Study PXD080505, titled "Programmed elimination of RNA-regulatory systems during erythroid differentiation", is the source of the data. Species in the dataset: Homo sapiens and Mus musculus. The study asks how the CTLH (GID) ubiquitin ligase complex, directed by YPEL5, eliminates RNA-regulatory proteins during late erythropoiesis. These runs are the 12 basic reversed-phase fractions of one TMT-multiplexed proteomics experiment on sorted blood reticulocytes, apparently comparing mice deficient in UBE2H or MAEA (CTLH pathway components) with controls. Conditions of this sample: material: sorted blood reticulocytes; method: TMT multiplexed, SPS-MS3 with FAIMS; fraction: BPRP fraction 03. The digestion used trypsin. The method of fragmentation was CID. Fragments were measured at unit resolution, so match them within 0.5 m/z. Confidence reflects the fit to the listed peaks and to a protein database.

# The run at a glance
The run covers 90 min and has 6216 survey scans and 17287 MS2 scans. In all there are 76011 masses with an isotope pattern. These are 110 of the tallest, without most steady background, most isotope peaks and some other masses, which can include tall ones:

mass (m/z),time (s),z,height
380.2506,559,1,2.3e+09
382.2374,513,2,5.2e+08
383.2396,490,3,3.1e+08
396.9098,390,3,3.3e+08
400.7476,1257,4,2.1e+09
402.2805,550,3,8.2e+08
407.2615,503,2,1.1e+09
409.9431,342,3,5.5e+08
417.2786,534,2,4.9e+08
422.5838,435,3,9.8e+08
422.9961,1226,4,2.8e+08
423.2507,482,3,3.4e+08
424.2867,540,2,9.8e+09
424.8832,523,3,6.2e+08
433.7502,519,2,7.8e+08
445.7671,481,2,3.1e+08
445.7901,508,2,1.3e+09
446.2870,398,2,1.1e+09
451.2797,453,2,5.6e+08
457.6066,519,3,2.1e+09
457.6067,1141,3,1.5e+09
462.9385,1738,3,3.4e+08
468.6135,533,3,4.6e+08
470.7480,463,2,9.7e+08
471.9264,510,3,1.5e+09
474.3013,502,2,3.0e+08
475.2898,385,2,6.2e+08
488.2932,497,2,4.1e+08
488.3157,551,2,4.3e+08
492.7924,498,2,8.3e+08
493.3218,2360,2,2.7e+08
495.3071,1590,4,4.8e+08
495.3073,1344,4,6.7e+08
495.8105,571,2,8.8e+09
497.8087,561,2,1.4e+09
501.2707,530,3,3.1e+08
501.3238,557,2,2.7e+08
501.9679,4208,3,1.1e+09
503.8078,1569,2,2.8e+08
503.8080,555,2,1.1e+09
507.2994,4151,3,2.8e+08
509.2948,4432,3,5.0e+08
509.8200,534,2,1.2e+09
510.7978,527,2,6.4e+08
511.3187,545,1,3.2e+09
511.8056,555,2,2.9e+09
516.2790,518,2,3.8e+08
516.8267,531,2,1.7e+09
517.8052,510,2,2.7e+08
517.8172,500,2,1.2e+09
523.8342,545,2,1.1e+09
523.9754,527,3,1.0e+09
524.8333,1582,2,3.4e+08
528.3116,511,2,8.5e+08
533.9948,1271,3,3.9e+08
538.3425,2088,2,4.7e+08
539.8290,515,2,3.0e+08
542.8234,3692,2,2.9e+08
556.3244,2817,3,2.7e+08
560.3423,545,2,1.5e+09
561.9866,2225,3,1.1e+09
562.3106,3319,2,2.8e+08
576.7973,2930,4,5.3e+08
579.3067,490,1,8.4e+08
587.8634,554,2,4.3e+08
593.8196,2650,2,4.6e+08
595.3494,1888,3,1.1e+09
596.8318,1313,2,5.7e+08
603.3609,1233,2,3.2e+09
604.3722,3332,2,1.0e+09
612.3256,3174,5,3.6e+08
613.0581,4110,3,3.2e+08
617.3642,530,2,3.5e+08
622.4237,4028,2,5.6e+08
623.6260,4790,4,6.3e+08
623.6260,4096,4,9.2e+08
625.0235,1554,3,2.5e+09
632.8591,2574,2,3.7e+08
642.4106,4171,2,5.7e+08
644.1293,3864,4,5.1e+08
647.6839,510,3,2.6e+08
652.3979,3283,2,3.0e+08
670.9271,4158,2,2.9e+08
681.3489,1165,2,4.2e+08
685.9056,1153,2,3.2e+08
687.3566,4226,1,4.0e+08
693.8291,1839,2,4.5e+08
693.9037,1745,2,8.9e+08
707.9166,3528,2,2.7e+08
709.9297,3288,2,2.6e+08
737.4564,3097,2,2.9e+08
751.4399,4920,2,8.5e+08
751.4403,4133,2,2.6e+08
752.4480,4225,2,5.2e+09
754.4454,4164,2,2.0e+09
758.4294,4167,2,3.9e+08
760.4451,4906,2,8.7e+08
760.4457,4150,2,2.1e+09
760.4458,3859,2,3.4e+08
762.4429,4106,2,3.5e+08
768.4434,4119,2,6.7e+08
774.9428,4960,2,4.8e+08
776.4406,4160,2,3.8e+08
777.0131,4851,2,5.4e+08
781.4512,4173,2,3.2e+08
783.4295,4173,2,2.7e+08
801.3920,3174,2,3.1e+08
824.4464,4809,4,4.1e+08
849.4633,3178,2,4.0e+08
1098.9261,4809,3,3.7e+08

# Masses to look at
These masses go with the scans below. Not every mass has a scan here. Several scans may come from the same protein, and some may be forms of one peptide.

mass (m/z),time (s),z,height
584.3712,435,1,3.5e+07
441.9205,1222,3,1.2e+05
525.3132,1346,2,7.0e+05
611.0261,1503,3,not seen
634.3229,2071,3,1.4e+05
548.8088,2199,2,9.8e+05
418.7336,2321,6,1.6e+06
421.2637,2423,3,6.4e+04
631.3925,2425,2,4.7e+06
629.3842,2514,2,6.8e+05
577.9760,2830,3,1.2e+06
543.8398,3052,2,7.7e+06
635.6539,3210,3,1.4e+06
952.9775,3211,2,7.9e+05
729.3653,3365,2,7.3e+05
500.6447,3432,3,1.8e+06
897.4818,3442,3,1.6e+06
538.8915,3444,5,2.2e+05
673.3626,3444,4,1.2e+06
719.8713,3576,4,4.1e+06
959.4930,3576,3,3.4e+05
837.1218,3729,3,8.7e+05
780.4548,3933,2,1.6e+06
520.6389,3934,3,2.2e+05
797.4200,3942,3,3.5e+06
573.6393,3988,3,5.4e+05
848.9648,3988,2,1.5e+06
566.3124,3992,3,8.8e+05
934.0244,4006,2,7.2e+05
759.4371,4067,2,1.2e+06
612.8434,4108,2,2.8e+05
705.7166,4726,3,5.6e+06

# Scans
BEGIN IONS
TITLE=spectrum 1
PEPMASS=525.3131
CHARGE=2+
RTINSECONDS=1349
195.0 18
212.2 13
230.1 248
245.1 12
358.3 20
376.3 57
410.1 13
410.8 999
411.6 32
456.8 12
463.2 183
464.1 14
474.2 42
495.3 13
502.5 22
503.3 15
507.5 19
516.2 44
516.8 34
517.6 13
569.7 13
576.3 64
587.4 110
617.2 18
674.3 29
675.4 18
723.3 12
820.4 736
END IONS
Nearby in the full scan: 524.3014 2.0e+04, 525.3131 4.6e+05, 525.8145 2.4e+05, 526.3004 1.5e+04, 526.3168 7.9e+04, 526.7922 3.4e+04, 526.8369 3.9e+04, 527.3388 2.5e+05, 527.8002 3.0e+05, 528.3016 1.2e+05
Top hit: TQPFISK(tmt)
P(correct): 99%
Protein: Signal recognition particle subunit SRP54 (Srp54, P14576)
Peak identities: [(230.1, "b2"), (376.3, "y1"), (410.8, "y5++"), (463.2, "y2"), (464.1, "y2 13C"), (474.2, "b4"), (516.2, "precursor-H2O++"), (576.3, "y3"), (587.4, "b5"), (674.3, "b6"), (820.4, "y5")]

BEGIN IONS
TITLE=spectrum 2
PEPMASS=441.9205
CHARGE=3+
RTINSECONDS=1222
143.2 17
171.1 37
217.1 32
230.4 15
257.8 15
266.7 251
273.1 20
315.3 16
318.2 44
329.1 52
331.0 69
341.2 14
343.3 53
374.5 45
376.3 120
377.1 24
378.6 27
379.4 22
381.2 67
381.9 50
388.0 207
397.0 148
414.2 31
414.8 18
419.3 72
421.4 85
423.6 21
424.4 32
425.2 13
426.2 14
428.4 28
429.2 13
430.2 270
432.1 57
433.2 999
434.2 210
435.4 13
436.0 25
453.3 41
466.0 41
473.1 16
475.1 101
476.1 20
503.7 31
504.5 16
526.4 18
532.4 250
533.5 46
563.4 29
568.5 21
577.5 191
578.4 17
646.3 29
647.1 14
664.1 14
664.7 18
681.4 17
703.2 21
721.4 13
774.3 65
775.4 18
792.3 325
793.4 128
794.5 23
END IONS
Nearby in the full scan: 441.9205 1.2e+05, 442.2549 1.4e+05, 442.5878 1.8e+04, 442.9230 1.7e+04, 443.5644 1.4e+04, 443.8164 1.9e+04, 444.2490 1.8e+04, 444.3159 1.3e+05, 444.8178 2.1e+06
Top hit: VAFTGSTQVGK(tmt)
P(correct): 99%
Protein: Aldehyde dehydrogenase 1A1 (Aldh1a1, P24549)
Peak identities: [(171.1, "b2"), (217.1, "y2++"), (266.7, "y3++"), (318.2, "b3"), (376.3, "y1"), (377.1, "y1 13C"), (381.2, "y5++"), (388.0, "b8-H2O++"), (397.0, "b8++"), (419.3, "b4"), (433.2, "y2"), (434.2, "y2 13C"), (453.3, "y7++"), (475.1, "b10++"), (503.7, "y8++"), (532.4, "y3"), (533.5, "y3 13C"), (563.4, "b6"), (577.5, "y9++"), (646.3, "b7-H2O"), (792.3, "b8"), (793.4, "b8 13C")]

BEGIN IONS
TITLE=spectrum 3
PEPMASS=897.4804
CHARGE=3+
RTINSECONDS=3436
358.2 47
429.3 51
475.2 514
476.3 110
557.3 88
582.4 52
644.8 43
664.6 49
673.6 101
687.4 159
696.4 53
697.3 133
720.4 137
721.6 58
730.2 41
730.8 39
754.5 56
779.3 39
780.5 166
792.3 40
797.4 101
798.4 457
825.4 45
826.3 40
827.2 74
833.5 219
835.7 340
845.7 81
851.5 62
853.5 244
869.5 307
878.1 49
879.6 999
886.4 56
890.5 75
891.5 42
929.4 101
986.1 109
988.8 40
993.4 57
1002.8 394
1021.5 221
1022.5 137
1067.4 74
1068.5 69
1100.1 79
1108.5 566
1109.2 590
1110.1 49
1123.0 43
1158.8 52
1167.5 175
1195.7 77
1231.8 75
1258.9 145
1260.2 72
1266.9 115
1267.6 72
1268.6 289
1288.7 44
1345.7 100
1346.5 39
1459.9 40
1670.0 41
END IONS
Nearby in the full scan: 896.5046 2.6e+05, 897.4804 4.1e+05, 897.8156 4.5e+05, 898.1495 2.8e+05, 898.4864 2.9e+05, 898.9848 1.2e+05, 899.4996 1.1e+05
Top hit: (tmt)-QAQYLGMPINGPFK(tmt)PDHYR
P(correct): 99%
Protein: Adenosylhomocysteinase (Ahcy, P50247)
Peak identities: [(358.2, "b1"), (429.3, "b2"), (475.2, "y3"), (476.3, "y3 13C"), (557.3, "b3"), (644.8, "y8++"), (673.6, "y9++ or b10++"), (687.4, "y5"), (720.4, "b4"), (730.8, "y10++"), (833.5, "b5"), (835.7, "y12++"), (890.5, "b6"), (891.5, "b6 13C"), (929.4, "y14++"), (986.1, "y15++"), (1002.8, "b14++"), (1021.5, "b7"), (1022.5, "b7 13C"), (1108.5, "b16++"), (1167.5, "y18++"), (1231.8, "b9"), (1258.9, "b18++"), (1288.7, "y8"), (1345.7, "y9 or b10"), (1670.0, "y12")]

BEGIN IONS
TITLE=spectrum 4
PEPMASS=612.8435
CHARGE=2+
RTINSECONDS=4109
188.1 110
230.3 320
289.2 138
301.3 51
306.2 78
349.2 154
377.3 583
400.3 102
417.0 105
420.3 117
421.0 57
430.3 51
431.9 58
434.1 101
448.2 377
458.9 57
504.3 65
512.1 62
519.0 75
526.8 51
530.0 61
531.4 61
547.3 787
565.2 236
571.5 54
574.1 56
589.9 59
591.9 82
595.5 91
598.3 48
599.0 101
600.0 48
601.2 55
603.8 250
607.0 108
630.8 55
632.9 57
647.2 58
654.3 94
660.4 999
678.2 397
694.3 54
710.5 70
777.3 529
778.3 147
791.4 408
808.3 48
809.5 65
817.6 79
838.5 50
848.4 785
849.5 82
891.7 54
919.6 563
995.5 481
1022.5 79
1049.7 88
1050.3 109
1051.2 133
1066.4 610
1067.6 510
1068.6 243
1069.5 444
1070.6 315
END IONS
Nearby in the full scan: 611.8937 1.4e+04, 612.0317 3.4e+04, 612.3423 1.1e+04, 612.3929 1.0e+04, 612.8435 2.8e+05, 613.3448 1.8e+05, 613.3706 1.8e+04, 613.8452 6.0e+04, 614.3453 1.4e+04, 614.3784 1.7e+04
Top hit: (tmt)-FAVLMQMR
P(correct): 99%
Protein: U8 snoRNA-decapping enzyme (Nudt16, Q6P3D0)
Peak identities: [(306.2, "y2"), (349.2, "a1"), (377.3, "b1"), (420.3, "a2"), (430.3, "b2-H2O"), (434.1, "y3"), (448.2, "b2"), (547.3, "b3"), (565.2, "y4"), (603.8, "precursor-H2O++"), (660.4, "b4"), (678.2, "y5"), (777.3, "y6"), (778.3, "y6 13C"), (791.4, "b5"), (848.4, "y7"), (849.5, "y7 13C"), (919.6, "b6"), (1022.5, "a7")]

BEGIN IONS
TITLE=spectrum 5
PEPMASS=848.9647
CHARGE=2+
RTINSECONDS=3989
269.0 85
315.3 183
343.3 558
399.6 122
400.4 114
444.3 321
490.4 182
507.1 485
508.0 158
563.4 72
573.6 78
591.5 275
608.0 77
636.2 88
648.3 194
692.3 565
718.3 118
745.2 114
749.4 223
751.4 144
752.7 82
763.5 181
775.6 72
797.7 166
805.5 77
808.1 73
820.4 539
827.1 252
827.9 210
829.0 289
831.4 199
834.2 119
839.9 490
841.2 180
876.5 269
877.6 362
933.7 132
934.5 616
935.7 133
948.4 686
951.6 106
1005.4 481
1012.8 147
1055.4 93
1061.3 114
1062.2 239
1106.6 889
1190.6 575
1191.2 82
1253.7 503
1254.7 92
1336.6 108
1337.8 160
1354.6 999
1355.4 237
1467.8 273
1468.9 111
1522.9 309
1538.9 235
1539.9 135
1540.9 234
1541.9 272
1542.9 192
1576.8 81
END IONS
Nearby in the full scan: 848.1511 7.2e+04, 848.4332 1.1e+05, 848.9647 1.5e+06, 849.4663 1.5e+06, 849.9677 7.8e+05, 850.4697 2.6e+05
Top hit: (tmt)-LTFTAGGAIEFGQR
P(correct): 99%
Protein: WW domain-binding protein 2 (Wbp2, P97765)
Peak identities: [(315.3, "a1"), (343.3, "b1"), (444.3, "b2"), (507.1, "y4"), (508.0, "y4 13C"), (563.4, "a3"), (573.6, "b3-H2O"), (591.5, "b3"), (636.2, "y5"), (692.3, "b4"), (745.2, "b5-H2O"), (749.4, "y6"), (763.5, "b5"), (820.4, "y7 or b6"), (839.9, "precursor-H2O++"), (877.6, "y8 or b7"), (934.5, "y9"), (948.4, "b8"), (1005.4, "y10"), (1106.6, "y11"), (1190.6, "b10"), (1253.7, "y12"), (1254.7, "y12 13C"), (1336.6, "y13-H2O"), (1337.8, "b11"), (1354.6, "y13"), (1355.4, "y13 13C"), (1522.9, "b13")]

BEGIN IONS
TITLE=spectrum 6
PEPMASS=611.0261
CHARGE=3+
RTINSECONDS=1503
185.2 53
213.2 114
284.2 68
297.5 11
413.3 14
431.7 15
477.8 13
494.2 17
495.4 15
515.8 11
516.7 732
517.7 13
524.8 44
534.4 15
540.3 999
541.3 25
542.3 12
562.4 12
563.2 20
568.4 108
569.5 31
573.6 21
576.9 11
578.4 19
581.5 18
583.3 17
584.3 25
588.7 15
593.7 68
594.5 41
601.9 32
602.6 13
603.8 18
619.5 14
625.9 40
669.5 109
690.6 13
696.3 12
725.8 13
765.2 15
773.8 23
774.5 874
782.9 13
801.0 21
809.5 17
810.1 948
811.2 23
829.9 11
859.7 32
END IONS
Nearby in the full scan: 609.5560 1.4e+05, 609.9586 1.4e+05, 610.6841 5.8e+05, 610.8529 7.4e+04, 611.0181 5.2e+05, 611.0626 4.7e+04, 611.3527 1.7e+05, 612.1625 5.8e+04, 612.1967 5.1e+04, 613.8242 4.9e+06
Top hit: IVAPISDSPK(tmt)PPPQR
P(correct): 99%
Protein: 6-phosphogluconolactonase (Pgls, Q9CQ60)
Peak identities: [(185.2, "a2"), (213.2, "b2"), (284.2, "b3"), (516.7, "y12+++"), (524.8, "y7++"), (540.3, "y13+++"), (568.4, "y8++"), (573.6, "y14+++"), (625.9, "y9++"), (669.5, "y10++"), (774.5, "y12++"), (801.0, "y13-H2O++"), (810.1, "y13++"), (859.7, "y14++")]

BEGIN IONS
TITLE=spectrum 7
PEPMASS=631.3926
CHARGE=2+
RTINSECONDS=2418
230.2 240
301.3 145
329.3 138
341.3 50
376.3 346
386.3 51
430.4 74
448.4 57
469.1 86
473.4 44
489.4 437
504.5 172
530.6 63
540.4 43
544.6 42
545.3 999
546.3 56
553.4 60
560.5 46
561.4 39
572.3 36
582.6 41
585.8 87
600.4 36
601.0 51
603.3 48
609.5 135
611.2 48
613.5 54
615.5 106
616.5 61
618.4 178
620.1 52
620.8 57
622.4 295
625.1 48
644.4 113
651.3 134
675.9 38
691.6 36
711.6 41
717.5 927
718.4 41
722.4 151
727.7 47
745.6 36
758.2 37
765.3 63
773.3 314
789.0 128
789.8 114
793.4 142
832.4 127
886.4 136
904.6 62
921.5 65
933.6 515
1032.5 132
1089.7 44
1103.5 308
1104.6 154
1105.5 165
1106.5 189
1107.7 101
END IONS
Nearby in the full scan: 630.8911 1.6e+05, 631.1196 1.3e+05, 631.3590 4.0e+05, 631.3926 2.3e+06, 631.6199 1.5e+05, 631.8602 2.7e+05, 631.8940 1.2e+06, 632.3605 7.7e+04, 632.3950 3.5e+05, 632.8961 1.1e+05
Top hit: (tmt)-VTDVELK(tmt)
P(correct): 99%
Protein: Ubiquitin carboxyl-terminal hydrolase 32 (Usp32, F8VPZ3)
Peak identities: [(301.3, "a1"), (329.3, "b1"), (376.3, "y1"), (430.4, "b2"), (489.4, "y2"), (545.3, "b3"), (546.3, "b3 13C"), (600.4, "y3-H2O"), (618.4, "y3"), (622.4, "precursor-H2O++"), (644.4, "b4"), (717.5, "y4"), (718.4, "y4 13C"), (773.3, "b5"), (832.4, "y5"), (886.4, "b6"), (933.6, "y6")]

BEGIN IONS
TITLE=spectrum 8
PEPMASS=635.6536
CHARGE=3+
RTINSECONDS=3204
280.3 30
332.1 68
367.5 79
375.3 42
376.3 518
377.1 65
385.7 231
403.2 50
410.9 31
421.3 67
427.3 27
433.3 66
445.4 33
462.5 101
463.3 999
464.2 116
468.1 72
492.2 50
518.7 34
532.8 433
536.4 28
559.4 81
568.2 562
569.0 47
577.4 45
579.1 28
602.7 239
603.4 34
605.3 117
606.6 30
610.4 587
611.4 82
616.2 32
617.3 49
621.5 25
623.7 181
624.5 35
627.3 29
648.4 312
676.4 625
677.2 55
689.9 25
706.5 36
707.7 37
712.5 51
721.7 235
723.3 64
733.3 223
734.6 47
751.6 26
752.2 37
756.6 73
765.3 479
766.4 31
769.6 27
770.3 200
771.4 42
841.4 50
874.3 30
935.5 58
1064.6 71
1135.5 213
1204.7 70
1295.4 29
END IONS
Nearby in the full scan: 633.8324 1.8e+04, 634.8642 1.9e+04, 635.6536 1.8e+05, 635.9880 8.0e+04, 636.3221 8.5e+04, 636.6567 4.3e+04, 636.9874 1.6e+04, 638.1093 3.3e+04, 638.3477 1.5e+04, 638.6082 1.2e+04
Top hit: (tmt)-DFLQSDEAC(cam)FSK(tmt)
P(correct): 99%
Protein: E3 ubiquitin-protein ligase ZNF598 (Znf598, Q80YR4)
Peak identities: [(376.3, "y1"), (385.7, "y4++"), (421.3, "y5++"), (463.3, "y2"), (492.2, "b2"), (532.8, "b7++"), (559.4, "b8-H2O++"), (568.2, "b8++"), (577.4, "a3"), (605.3, "b3"), (610.4, "y3"), (611.4, "y3 13C"), (648.4, "b9++"), (721.7, "b10++"), (733.3, "b4"), (765.3, "b11++"), (770.3, "y4"), (771.4, "y4 13C"), (841.4, "y5"), (935.5, "b6"), (1064.6, "b7"), (1135.5, "b8")]

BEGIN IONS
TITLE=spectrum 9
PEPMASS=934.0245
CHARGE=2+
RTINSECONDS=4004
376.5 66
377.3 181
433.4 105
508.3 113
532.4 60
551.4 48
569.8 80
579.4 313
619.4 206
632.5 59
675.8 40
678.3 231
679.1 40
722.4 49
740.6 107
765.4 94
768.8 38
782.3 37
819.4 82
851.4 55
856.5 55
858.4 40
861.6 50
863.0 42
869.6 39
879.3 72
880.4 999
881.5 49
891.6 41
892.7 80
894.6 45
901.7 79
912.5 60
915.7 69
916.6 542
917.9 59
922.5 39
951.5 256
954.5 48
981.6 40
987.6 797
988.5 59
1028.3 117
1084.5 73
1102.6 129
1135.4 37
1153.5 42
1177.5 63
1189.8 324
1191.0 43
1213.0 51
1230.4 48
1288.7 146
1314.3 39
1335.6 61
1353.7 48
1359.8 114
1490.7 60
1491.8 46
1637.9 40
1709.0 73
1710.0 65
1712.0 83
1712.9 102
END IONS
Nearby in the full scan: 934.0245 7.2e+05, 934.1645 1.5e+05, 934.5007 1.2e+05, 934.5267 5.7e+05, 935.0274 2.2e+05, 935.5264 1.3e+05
Top hit: (tmt)-FMAVSDAPSLSVGK(tmt)
P(correct): 99%
Protein: Focadhesin (Focad, A2AKG8)
Peak identities: [(377.3, "b1"), (433.4, "y2"), (508.3, "b2"), (532.4, "y3"), (551.4, "a3"), (579.4, "b3"), (619.4, "y4"), (678.3, "b4"), (765.4, "b5"), (819.4, "y6"), (880.4, "b6"), (881.5, "b6 13C"), (916.6, "y7"), (951.5, "b7"), (987.6, "y8"), (988.5, "y8 13C"), (1102.6, "y9"), (1189.8, "y10"), (1288.7, "y11"), (1335.6, "b11"), (1359.8, "y12"), (1490.7, "y13")]

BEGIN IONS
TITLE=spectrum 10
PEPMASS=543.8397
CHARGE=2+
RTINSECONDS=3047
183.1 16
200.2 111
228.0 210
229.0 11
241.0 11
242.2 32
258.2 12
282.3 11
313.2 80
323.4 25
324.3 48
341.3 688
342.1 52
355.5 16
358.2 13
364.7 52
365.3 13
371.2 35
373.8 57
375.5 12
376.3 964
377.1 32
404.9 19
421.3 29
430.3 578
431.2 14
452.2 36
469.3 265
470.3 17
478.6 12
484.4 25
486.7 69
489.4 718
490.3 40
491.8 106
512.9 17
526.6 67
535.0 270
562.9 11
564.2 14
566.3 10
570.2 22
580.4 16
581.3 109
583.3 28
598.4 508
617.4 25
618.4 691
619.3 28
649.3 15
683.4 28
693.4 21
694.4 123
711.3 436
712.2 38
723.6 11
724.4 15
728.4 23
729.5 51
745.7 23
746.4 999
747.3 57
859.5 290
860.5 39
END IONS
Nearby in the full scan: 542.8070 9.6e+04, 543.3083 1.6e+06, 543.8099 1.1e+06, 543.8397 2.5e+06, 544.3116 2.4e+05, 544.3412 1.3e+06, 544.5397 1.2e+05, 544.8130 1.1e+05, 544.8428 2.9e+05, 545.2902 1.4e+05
Top hit: NLLQELK(tmt)
P(correct): 99%
Protein: Structural maintenance of chromosomes protein 4 (Smc4, Q8CG47)
Peak identities: [(200.2, "a2"), (228.0, "b2"), (313.2, "a3"), (324.3, "b3-NH3"), (341.3, "b3"), (373.8, "y4++"), (376.3, "y1"), (430.3, "y5++"), (452.2, "b4-NH3"), (469.3, "b4"), (470.3, "b4 13C"), (489.4, "y2"), (490.3, "y2 13C"), (535.0, "precursor-H2O++"), (581.3, "b5-NH3"), (598.4, "b5"), (618.4, "y3"), (619.3, "y3 13C"), (683.4, "a6"), (693.4, "b6-H2O"), (694.4, "b6-NH3"), (711.3, "b6"), (712.2, "b6 13C"), (728.4, "y4-H2O"), (729.5, "y4-NH3"), (746.4, "y4"), (747.3, "y4 13C"), (859.5, "y5"), (860.5, "y5 13C")]

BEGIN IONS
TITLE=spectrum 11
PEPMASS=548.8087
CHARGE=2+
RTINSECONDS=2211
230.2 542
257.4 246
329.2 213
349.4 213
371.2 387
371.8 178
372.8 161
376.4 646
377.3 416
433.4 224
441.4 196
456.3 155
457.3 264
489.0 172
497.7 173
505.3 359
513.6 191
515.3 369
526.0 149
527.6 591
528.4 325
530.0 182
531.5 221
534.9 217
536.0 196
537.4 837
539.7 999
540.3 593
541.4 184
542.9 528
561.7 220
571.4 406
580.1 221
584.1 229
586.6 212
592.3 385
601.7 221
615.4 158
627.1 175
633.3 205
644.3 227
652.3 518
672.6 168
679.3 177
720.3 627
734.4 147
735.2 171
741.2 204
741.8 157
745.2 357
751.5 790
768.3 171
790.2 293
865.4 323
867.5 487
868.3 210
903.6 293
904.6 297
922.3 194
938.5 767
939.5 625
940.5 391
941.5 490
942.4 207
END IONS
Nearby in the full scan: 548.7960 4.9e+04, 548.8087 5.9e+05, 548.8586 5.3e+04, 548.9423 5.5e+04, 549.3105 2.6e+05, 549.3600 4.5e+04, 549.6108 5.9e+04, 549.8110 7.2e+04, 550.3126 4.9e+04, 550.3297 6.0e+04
Top hit: (tmt)-FQFVNGR
P(correct): 98%
Protein: Ubiquitin carboxyl-terminal hydrolase 32 (Usp32, F8VPZ3)
Peak identities: [(329.2, "y3-NH3"), (505.3, "b2"), (539.7, "precursor-H2O++"), (592.3, "y5"), (652.3, "b3"), (720.3, "y6"), (734.4, "b4-NH3"), (751.5, "b4"), (865.4, "b5")]

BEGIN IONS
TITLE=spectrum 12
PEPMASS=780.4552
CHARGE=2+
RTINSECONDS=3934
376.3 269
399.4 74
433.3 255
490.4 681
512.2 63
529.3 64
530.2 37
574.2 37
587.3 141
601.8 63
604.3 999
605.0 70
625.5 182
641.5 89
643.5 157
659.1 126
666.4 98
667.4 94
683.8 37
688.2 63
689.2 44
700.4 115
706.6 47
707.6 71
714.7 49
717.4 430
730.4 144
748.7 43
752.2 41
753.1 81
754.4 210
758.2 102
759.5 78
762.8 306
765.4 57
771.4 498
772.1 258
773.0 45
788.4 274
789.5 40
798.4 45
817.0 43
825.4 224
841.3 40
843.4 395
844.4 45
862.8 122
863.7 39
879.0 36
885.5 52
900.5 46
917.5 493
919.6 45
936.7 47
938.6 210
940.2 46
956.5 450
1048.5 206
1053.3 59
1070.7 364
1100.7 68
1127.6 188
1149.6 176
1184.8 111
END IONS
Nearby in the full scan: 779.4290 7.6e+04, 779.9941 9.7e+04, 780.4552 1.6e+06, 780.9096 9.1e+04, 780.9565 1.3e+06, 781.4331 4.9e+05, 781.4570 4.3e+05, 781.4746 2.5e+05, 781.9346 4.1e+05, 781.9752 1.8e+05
Top hit: LLLATMEALNGGK(tmt)
P(correct): 99%
Protein: Aldehyde dehydrogenase 1A1 (Aldh1a1, P24549)
Peak identities: [(376.3, "y1"), (433.3, "y2"), (490.4, "y3"), (512.2, "b5"), (587.3, "y4-NH3"), (604.3, "y4"), (643.5, "b6"), (700.4, "y5-NH3"), (717.4, "y5"), (754.4, "b7-H2O"), (771.4, "precursor-H2O++"), (788.4, "y6"), (789.5, "y6 13C"), (825.4, "b8-H2O"), (843.4, "b8"), (844.4, "b8 13C"), (900.5, "y7-NH3"), (917.5, "y7"), (938.6, "b9-H2O"), (956.5, "b9"), (1048.5, "y8"), (1070.7, "b10"), (1127.6, "b11"), (1149.6, "y9"), (1184.8, "b12")]

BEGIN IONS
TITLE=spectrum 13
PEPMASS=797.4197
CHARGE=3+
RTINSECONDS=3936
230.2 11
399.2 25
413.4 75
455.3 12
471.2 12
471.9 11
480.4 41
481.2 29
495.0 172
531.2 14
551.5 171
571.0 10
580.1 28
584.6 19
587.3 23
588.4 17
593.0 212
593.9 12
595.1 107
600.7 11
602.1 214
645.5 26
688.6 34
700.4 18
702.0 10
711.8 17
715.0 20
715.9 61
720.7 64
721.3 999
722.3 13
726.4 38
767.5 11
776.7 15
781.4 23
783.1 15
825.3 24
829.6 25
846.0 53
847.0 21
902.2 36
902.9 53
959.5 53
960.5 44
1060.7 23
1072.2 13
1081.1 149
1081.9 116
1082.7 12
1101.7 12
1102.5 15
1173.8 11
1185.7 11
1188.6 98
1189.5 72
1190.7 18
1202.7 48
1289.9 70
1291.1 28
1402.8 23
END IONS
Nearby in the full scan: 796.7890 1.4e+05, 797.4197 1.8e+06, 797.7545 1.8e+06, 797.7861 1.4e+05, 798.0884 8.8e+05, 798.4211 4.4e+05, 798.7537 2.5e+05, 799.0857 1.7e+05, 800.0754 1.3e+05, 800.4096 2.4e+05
Top hit: (tmt)-IC(cam)ANHYITPMMELK(tmt)PN
P(correct): 99%
Protein: Ran-specific GTPase-activating protein (Ranbp1, P34022)
Peak identities: [(413.4, "b5++"), (495.0, "b6++"), (551.5, "b7++"), (587.3, "y3"), (593.0, "b8-H2O++"), (595.1, "y8++"), (602.1, "b8++"), (645.5, "y9++"), (688.6, "b4"), (715.9, "b10++"), (721.3, "b14+++"), (781.4, "b11++"), (825.3, "b5"), (829.6, "y5"), (846.0, "b12++"), (1081.1, "b14++"), (1188.6, "y8"), (1189.5, "y8 13C"), (1202.7, "b8"), (1289.9, "y9"), (1291.1, "y9 13C"), (1402.8, "y10")]

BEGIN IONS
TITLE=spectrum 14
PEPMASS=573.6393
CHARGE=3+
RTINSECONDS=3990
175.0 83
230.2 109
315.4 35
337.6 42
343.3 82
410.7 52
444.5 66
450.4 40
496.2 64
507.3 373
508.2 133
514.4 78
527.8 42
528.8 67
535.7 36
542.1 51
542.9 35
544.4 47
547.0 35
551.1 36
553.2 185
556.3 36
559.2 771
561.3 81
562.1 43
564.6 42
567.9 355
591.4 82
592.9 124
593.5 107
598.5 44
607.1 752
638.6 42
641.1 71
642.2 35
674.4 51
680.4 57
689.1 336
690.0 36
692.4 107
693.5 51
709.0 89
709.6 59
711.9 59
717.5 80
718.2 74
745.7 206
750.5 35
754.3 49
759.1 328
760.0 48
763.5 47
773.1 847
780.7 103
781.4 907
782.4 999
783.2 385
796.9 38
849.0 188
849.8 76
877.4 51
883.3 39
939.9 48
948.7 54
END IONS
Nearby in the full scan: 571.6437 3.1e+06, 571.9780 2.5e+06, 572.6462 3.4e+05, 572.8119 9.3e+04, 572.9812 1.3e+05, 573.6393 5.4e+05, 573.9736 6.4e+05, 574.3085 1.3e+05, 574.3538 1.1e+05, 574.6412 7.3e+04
Against scan 5, the neutral mass is about 21.98 Da heavier. The peaks in common include that scan's b1, b3, b4, b5, b8 and y4.
Top hit: (tmt)-LTFTAGGAIEFGQR with a sodium ion in place of a proton (+21.982 Da); the site is not settled
P(correct): 90%
Protein: WW domain-binding protein 2 (Wbp2, P97765)
Peak identities: [(175.0, "y1"), (343.3, "b1"), (450.4, "y8++"), (507.3, "y4"), (508.2, "y4 13C"), (514.4, "y10++"), (567.9, "precursor-H2O+++"), (591.4, "b3"), (607.1, "b10++"), (674.4, "b4-H2O"), (689.1, "y13++"), (692.4, "b4"), (693.5, "b4 13C"), (709.0, "b12++"), (763.5, "b5"), (773.1, "b13++"), (877.4, "b7"), (948.7, "b8")]

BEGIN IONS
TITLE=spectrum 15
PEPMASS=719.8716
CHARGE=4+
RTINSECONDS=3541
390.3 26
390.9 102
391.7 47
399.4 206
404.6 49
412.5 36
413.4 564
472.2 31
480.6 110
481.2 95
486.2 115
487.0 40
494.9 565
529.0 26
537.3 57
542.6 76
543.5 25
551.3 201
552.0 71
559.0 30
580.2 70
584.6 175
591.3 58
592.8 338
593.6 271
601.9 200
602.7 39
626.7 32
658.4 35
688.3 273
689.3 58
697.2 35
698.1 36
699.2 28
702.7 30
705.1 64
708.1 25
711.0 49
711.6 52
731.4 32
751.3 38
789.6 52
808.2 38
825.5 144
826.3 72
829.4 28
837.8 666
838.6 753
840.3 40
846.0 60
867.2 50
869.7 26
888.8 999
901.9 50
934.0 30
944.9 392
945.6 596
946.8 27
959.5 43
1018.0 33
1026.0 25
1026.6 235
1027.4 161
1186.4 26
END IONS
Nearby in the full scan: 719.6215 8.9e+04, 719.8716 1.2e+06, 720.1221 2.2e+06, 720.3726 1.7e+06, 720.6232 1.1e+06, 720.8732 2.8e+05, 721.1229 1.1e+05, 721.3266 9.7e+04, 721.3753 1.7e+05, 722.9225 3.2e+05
Relative to scan 13, this peptide measures about 486.22 Da heavier. The peaks in common include scan 13's b4, b5, b5++, b6++, b7++, b8++ and b12++. Shifted by that mass, divided by the ion's charge: that scan's y8++ to 837.8 (y13++ here), y9++ to 888.8 (y14++ here).
Top hit: (tmt)-IC(cam)ANHYITPMMELK(tmt)PNAGSDR
P(correct): 99%
Protein: Ran-specific GTPase-activating protein (Ranbp1, P34022)
Peak identities: [(413.4, "b5++"), (494.9, "b6++"), (551.3, "b7++"), (592.8, "y14+++"), (601.9, "b8++"), (658.4, "y10++"), (688.3, "b4"), (689.3, "b4 13C"), (789.6, "y12++"), (825.5, "b5"), (826.3, "b5 13C"), (837.8, "y13++"), (846.0, "b12++"), (888.8, "y14++"), (944.9, "y15++"), (1026.6, "y16++")]

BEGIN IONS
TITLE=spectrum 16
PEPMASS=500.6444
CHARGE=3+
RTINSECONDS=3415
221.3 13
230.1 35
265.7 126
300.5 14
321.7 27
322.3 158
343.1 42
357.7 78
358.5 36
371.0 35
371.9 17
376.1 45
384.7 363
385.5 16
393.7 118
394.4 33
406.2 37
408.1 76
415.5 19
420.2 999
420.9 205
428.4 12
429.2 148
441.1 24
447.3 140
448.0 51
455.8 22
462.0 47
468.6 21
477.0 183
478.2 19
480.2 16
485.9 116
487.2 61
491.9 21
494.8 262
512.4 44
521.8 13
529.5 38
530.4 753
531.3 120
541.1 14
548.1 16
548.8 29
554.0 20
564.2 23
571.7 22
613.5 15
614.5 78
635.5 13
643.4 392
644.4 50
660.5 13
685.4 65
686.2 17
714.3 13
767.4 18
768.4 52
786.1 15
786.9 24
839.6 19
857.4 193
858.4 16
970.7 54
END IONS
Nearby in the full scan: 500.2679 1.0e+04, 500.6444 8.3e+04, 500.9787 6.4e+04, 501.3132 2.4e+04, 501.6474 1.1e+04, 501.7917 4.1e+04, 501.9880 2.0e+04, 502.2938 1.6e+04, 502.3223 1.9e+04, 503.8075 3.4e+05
Top hit: (tmt)-LEAAATALAT(-h2o)K(tmt)
P(correct): 90%
Protein: Large ribosomal subunit protein uL4 (Rpl4, Q9D8E6)
Peak identities: [(230.1, "y2++"), (265.7, "y3++"), (322.3, "y4++"), (357.7, "y5++"), (376.1, "y1"), (384.7, "b6-H2O++"), (393.7, "b6++"), (420.2, "b7-H2O++"), (429.2, "b7++"), (477.0, "b8-H2O++"), (485.9, "b8++"), (494.8, "precursor-H2O+++"), (530.4, "y3"), (531.3, "y3 13C"), (614.5, "b4"), (643.4, "y4"), (644.4, "y4 13C"), (685.4, "b5"), (768.4, "b6-H2O"), (857.4, "b7"), (858.4, "b7 13C"), (970.7, "b8")]

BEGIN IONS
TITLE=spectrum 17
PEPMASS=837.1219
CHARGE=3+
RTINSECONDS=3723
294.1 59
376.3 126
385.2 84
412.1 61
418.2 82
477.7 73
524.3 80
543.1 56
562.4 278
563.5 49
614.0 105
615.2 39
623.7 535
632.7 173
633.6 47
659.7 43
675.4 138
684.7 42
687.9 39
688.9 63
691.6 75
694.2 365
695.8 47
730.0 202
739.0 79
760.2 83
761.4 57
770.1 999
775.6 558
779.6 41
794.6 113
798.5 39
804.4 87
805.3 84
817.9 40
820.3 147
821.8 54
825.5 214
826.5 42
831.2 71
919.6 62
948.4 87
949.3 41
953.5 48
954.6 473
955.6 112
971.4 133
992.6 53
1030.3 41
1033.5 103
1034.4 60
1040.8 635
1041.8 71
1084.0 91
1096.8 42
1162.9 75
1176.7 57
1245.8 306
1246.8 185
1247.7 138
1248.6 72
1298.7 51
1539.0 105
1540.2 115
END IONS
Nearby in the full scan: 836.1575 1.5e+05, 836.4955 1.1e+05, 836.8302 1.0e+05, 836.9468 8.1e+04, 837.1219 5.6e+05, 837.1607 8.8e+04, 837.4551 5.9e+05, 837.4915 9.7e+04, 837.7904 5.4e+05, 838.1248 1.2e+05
Top hit: QGPFPSK(tmt)PPVPDNDEIWK(tmt)
P(correct): 99%
Protein: Protein PRRC2C (Prrc2c, Q3TLH4)
Peak identities: [(376.3, "y1"), (562.4, "y2"), (563.5, "y2 13C"), (623.7, "y8++ or b10-H2O++"), (632.7, "b10++ or y12+++"), (675.4, "y3"), (694.2, "y14+++"), (730.0, "b12-H2O++"), (739.0, "b12++"), (770.1, "y11++"), (775.6, "y16+++"), (794.6, "y17+++"), (804.4, "y4"), (919.6, "y5"), (948.4, "y12++"), (953.5, "b7-H2O"), (954.6, "b7-NH3"), (955.6, "b7-NH3 13C"), (971.4, "b7"), (1033.5, "y6"), (1034.4, "y6 13C"), (1040.8, "y14++"), (1162.9, "y16++"), (1245.8, "y8"), (1246.8, "y8 13C"), (1539.0, "y11"), (1540.2, "y11 13C")]

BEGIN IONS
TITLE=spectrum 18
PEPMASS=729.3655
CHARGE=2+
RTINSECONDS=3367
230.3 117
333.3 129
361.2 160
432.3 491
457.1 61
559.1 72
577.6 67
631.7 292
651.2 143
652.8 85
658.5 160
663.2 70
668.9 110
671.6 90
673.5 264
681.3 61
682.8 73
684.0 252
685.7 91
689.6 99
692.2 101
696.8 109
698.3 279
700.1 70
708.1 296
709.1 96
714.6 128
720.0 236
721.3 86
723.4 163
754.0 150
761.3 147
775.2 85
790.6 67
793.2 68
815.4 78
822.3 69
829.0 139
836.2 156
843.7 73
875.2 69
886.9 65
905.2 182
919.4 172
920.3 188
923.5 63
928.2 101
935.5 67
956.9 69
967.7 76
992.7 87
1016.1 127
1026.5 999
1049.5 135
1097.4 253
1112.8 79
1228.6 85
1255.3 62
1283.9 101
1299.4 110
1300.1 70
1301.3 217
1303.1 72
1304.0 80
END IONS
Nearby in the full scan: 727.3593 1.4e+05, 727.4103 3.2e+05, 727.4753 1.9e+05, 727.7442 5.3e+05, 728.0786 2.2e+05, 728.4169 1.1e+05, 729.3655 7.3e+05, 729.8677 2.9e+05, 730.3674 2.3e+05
Top hit: (tmt)-MAPC(cam)FVNFSR
P(correct): 90%
Protein: HAUS augmin-like complex subunit 2 (Haus2, Q9CQS9)
Peak identities: [(333.3, "a1"), (361.2, "b1"), (432.3, "b2"), (836.2, "b5"), (935.5, "b6"), (1026.5, "y8"), (1049.5, "b7"), (1097.4, "y9")]

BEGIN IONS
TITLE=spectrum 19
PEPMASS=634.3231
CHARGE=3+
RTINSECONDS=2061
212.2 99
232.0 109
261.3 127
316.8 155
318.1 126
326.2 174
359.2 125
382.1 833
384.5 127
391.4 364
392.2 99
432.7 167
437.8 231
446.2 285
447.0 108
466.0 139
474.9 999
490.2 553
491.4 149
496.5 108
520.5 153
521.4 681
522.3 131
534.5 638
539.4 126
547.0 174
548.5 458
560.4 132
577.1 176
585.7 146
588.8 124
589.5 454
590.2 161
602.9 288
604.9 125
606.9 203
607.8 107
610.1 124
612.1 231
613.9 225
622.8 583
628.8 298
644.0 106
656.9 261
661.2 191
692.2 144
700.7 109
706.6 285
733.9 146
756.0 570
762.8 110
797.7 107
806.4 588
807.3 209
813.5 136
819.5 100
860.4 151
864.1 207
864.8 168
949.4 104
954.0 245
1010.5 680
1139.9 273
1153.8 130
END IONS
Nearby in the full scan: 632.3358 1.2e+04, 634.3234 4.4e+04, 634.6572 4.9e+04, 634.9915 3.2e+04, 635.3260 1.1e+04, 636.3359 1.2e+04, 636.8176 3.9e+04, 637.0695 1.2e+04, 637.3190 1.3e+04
Top hit: (tmt)-PGHLQEGFGC(cam)VVTN(deam)R
P(correct): 90%
Protein: SERPINE1 mRNA-binding protein 1 (Serbp1, Q9CY58)
Peak identities: [(261.3, "b3++"), (382.1, "b5++"), (384.5, "b2"), (391.4, "y3"), (392.2, "y3 13C"), (446.2, "b6++"), (466.0, "b7-H2O++"), (474.9, "b7++"), (490.2, "y4"), (521.4, "b3"), (522.3, "b3 13C"), (548.5, "b8++"), (577.1, "b9++"), (589.5, "y5"), (628.8, "precursor-H2O+++"), (656.9, "b10++"), (706.6, "b11++"), (756.0, "b12++"), (797.7, "b13-H2O++"), (806.4, "y7"), (807.3, "y7 13C"), (864.1, "b14++"), (1010.5, "y9")]

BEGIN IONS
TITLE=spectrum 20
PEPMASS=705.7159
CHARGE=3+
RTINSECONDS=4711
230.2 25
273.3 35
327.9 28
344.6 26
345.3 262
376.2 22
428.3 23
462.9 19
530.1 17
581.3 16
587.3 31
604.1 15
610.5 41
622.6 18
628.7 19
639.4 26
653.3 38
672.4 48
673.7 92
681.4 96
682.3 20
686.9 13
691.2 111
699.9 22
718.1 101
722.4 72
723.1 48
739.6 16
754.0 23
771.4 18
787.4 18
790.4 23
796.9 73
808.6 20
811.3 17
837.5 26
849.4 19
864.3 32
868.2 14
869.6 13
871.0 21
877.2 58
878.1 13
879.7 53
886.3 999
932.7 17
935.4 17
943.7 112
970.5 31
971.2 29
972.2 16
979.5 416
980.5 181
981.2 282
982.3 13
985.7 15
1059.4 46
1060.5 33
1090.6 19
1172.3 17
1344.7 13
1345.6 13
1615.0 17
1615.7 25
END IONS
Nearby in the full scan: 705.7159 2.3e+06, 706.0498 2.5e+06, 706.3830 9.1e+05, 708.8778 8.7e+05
Top hit: (tmt)-DPTEVTAIGAVEASFK(tmt) with a sodium ion in place of a proton (+21.982 Da) (unlocalised)
P(correct): 90%
Protein: Pyruvate kinase PKLR (Pklr, P53657)
Peak identities: [(345.3, "b1"), (376.2, "y1"), (610.5, "y3"), (672.4, "b4"), (681.4, "y4"), (682.3, "y4 13C"), (699.9, "precursor-H2O+++"), (718.1, "b12++"), (722.4, "y12++"), (796.9, "b14++"), (837.5, "y14++"), (877.2, "y15-H2O++"), (886.3, "y15++"), (943.7, "b7")]

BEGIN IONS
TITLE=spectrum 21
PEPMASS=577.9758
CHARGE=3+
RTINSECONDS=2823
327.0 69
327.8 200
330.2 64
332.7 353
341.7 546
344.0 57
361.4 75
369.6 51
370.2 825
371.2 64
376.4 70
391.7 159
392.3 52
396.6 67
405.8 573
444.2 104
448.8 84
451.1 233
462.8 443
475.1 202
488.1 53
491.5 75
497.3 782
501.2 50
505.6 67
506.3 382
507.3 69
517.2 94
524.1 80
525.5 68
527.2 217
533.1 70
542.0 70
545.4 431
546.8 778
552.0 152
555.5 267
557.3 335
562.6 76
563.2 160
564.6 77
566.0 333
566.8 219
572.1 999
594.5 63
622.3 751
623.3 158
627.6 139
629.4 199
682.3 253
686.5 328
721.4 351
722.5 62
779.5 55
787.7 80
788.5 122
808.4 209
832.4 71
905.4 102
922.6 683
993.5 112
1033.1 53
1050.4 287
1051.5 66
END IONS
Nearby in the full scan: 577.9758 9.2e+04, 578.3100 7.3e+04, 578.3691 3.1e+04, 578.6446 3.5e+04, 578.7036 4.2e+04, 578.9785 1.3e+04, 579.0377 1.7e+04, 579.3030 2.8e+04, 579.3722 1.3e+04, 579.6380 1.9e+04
Top hit: (tmt)-TLTHGANSVFNWR
P(correct): 99%
Protein: Ubiquitin-associated and SH3 domain-containing protein A (Ubash3a, Q3V3E1)
Peak identities: [(341.7, "b4++"), (370.2, "b5++"), (405.8, "b6++"), (444.2, "b2"), (462.8, "b7++"), (475.1, "y3"), (497.3, "y8++"), (506.3, "b8++"), (527.2, "b3-H2O"), (545.4, "b3"), (546.8, "b9-H2O++"), (572.1, "precursor-H2O+++"), (594.5, "y10++"), (622.3, "y4"), (623.3, "y4 13C"), (629.4, "b10++"), (682.3, "b4"), (686.5, "b11++"), (721.4, "y5"), (722.5, "y5 13C"), (779.5, "b12++"), (808.4, "y6"), (922.6, "y7"), (993.5, "y8"), (1050.4, "y9"), (1051.5, "y9 13C")]

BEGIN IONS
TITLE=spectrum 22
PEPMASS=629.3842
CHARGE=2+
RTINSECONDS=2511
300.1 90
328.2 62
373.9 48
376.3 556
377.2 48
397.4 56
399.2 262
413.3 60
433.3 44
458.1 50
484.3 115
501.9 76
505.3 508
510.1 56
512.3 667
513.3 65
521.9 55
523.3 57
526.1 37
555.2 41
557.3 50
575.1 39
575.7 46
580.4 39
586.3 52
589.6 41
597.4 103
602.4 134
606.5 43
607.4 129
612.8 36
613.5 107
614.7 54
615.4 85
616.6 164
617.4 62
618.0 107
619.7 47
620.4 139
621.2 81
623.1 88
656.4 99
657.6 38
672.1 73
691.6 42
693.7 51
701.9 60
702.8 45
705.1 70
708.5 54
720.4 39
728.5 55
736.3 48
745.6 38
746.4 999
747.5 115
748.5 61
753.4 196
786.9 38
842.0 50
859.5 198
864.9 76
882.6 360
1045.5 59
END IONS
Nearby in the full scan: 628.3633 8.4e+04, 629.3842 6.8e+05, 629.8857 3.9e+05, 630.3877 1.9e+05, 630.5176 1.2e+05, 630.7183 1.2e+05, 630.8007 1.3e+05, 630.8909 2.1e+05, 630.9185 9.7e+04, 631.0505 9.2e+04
Top hit: VLDAIIQEK(tmt)
P(correct): 99%
Protein: Structural maintenance of chromosomes protein 4 (Smc4, Q8CG47)
Peak identities: [(300.1, "a3"), (328.2, "b3"), (376.3, "y1"), (377.2, "y1 13C"), (399.2, "b4"), (484.3, "a5"), (505.3, "y2"), (512.3, "b5"), (513.3, "b5 13C"), (523.3, "y7++"), (597.4, "a6"), (607.4, "b6-H2O"), (615.4, "y3-H2O"), (620.4, "precursor-H2O++"), (736.3, "b7-NH3"), (746.4, "y4"), (747.5, "y4 13C"), (753.4, "b7"), (859.5, "y5"), (882.6, "b8")]

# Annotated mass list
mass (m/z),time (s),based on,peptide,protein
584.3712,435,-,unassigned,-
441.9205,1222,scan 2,VAFTGSTQVGK(tmt),Aldh1a1
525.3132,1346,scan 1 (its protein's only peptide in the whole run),TQPFISK(tmt),Srp54 (rests on one peptide)
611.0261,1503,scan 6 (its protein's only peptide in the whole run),IVAPISDSPK(tmt)PPPQR,Pgls (rests on one peptide)
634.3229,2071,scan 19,(tmt)-PGHLQEGFGC(cam)VVTN(deam)R,Serbp1
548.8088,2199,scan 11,(tmt)-FQFVNGR,Usp32
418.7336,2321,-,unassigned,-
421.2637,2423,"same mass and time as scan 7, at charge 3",(tmt)-VTDVELK(tmt),Usp32
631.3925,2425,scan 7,(tmt)-VTDVELK(tmt),Usp32
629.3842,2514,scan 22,VLDAIIQEK(tmt),Smc4
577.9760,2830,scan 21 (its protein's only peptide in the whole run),(tmt)-TLTHGANSVFNWR,Ubash3a (rests on one peptide)
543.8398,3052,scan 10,NLLQELK(tmt),Smc4
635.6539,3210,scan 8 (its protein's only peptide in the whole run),(tmt)-DFLQSDEAC(cam)FSK(tmt),Znf598 (rests on one peptide)
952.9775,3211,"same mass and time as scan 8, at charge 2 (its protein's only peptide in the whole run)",(tmt)-DFLQSDEAC(cam)FSK(tmt),Znf598 (rests on one peptide)
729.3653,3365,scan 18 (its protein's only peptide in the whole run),(tmt)-MAPC(cam)FVNFSR,Haus2 (rests on one peptide)
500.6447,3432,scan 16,(tmt)-LEAAATALAT(-h2o)K(tmt),Rpl4
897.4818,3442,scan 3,(tmt)-QAQYLGMPINGPFK(tmt)PDHYR,Ahcy
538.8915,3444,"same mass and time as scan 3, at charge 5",(tmt)-QAQYLGMPINGPFK(tmt)PDHYR,Ahcy
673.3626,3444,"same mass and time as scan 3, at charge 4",(tmt)-QAQYLGMPINGPFK(tmt)PDHYR,Ahcy
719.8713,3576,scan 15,(tmt)-IC(cam)ANHYITPMMELK(tmt)PNAGSDR,Ranbp1
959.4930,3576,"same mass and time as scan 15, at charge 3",(tmt)-IC(cam)ANHYITPMMELK(tmt)PNAGSDR,Ranbp1
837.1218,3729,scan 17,QGPFPSK(tmt)PPVPDNDEIWK(tmt),Prrc2c
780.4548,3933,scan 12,LLLATMEALNGGK(tmt),Aldh1a1
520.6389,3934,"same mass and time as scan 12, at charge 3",LLLATMEALNGGK(tmt),Aldh1a1
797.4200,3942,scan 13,(tmt)-IC(cam)ANHYITPMMELK(tmt)PN,Ranbp1
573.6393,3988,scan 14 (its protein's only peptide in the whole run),(tmt)-LTFTAGGAIEFGQR with a sodium ion in place of a proton (+21.982 Da); the site is not settled,Wbp2 (rests on one peptide)
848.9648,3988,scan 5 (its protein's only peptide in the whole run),(tmt)-LTFTAGGAIEFGQR,Wbp2 (rests on one peptide)
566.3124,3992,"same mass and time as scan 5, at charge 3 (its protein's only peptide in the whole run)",(tmt)-LTFTAGGAIEFGQR,Wbp2 (rests on one peptide)
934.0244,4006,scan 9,(tmt)-FMAVSDAPSLSVGK(tmt),Focad
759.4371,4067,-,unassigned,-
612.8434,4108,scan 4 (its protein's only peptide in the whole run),(tmt)-FAVLMQMR,Nudt16 (rests on one peptide)
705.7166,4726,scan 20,"(tmt)-DPTEVTAIGAVEASFK(tmt), carrying a sodium ion in place of a proton (+21.982 Da) at an undetermined site",Pklr

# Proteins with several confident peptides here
- Scans 2 and 12: 2 peptides of Aldehyde dehydrogenase 1A1 (Aldh1a1, P24549). These scans cover residues 101-113 and 242-252 of its 501 residues.
- Scans 7 and 11: 2 peptides of Ubiquitin carboxyl-terminal hydrolase 32 (Usp32, F8VPZ3). These scans cover residues 20-26 and 1285-1291 of its 1604 residues.
- Scans 10 and 22: 2 peptides of Structural maintenance of chromosomes protein 4 (Smc4, Q8CG47). These scans cover residues 597-605 and 990-996 of its 1286 residues.
- Scans 13 and 15: 2 peptides of Ran-specific GTPase-activating protein (Ranbp1, P34022). These scans cover residues 98-118 of its 203 residues.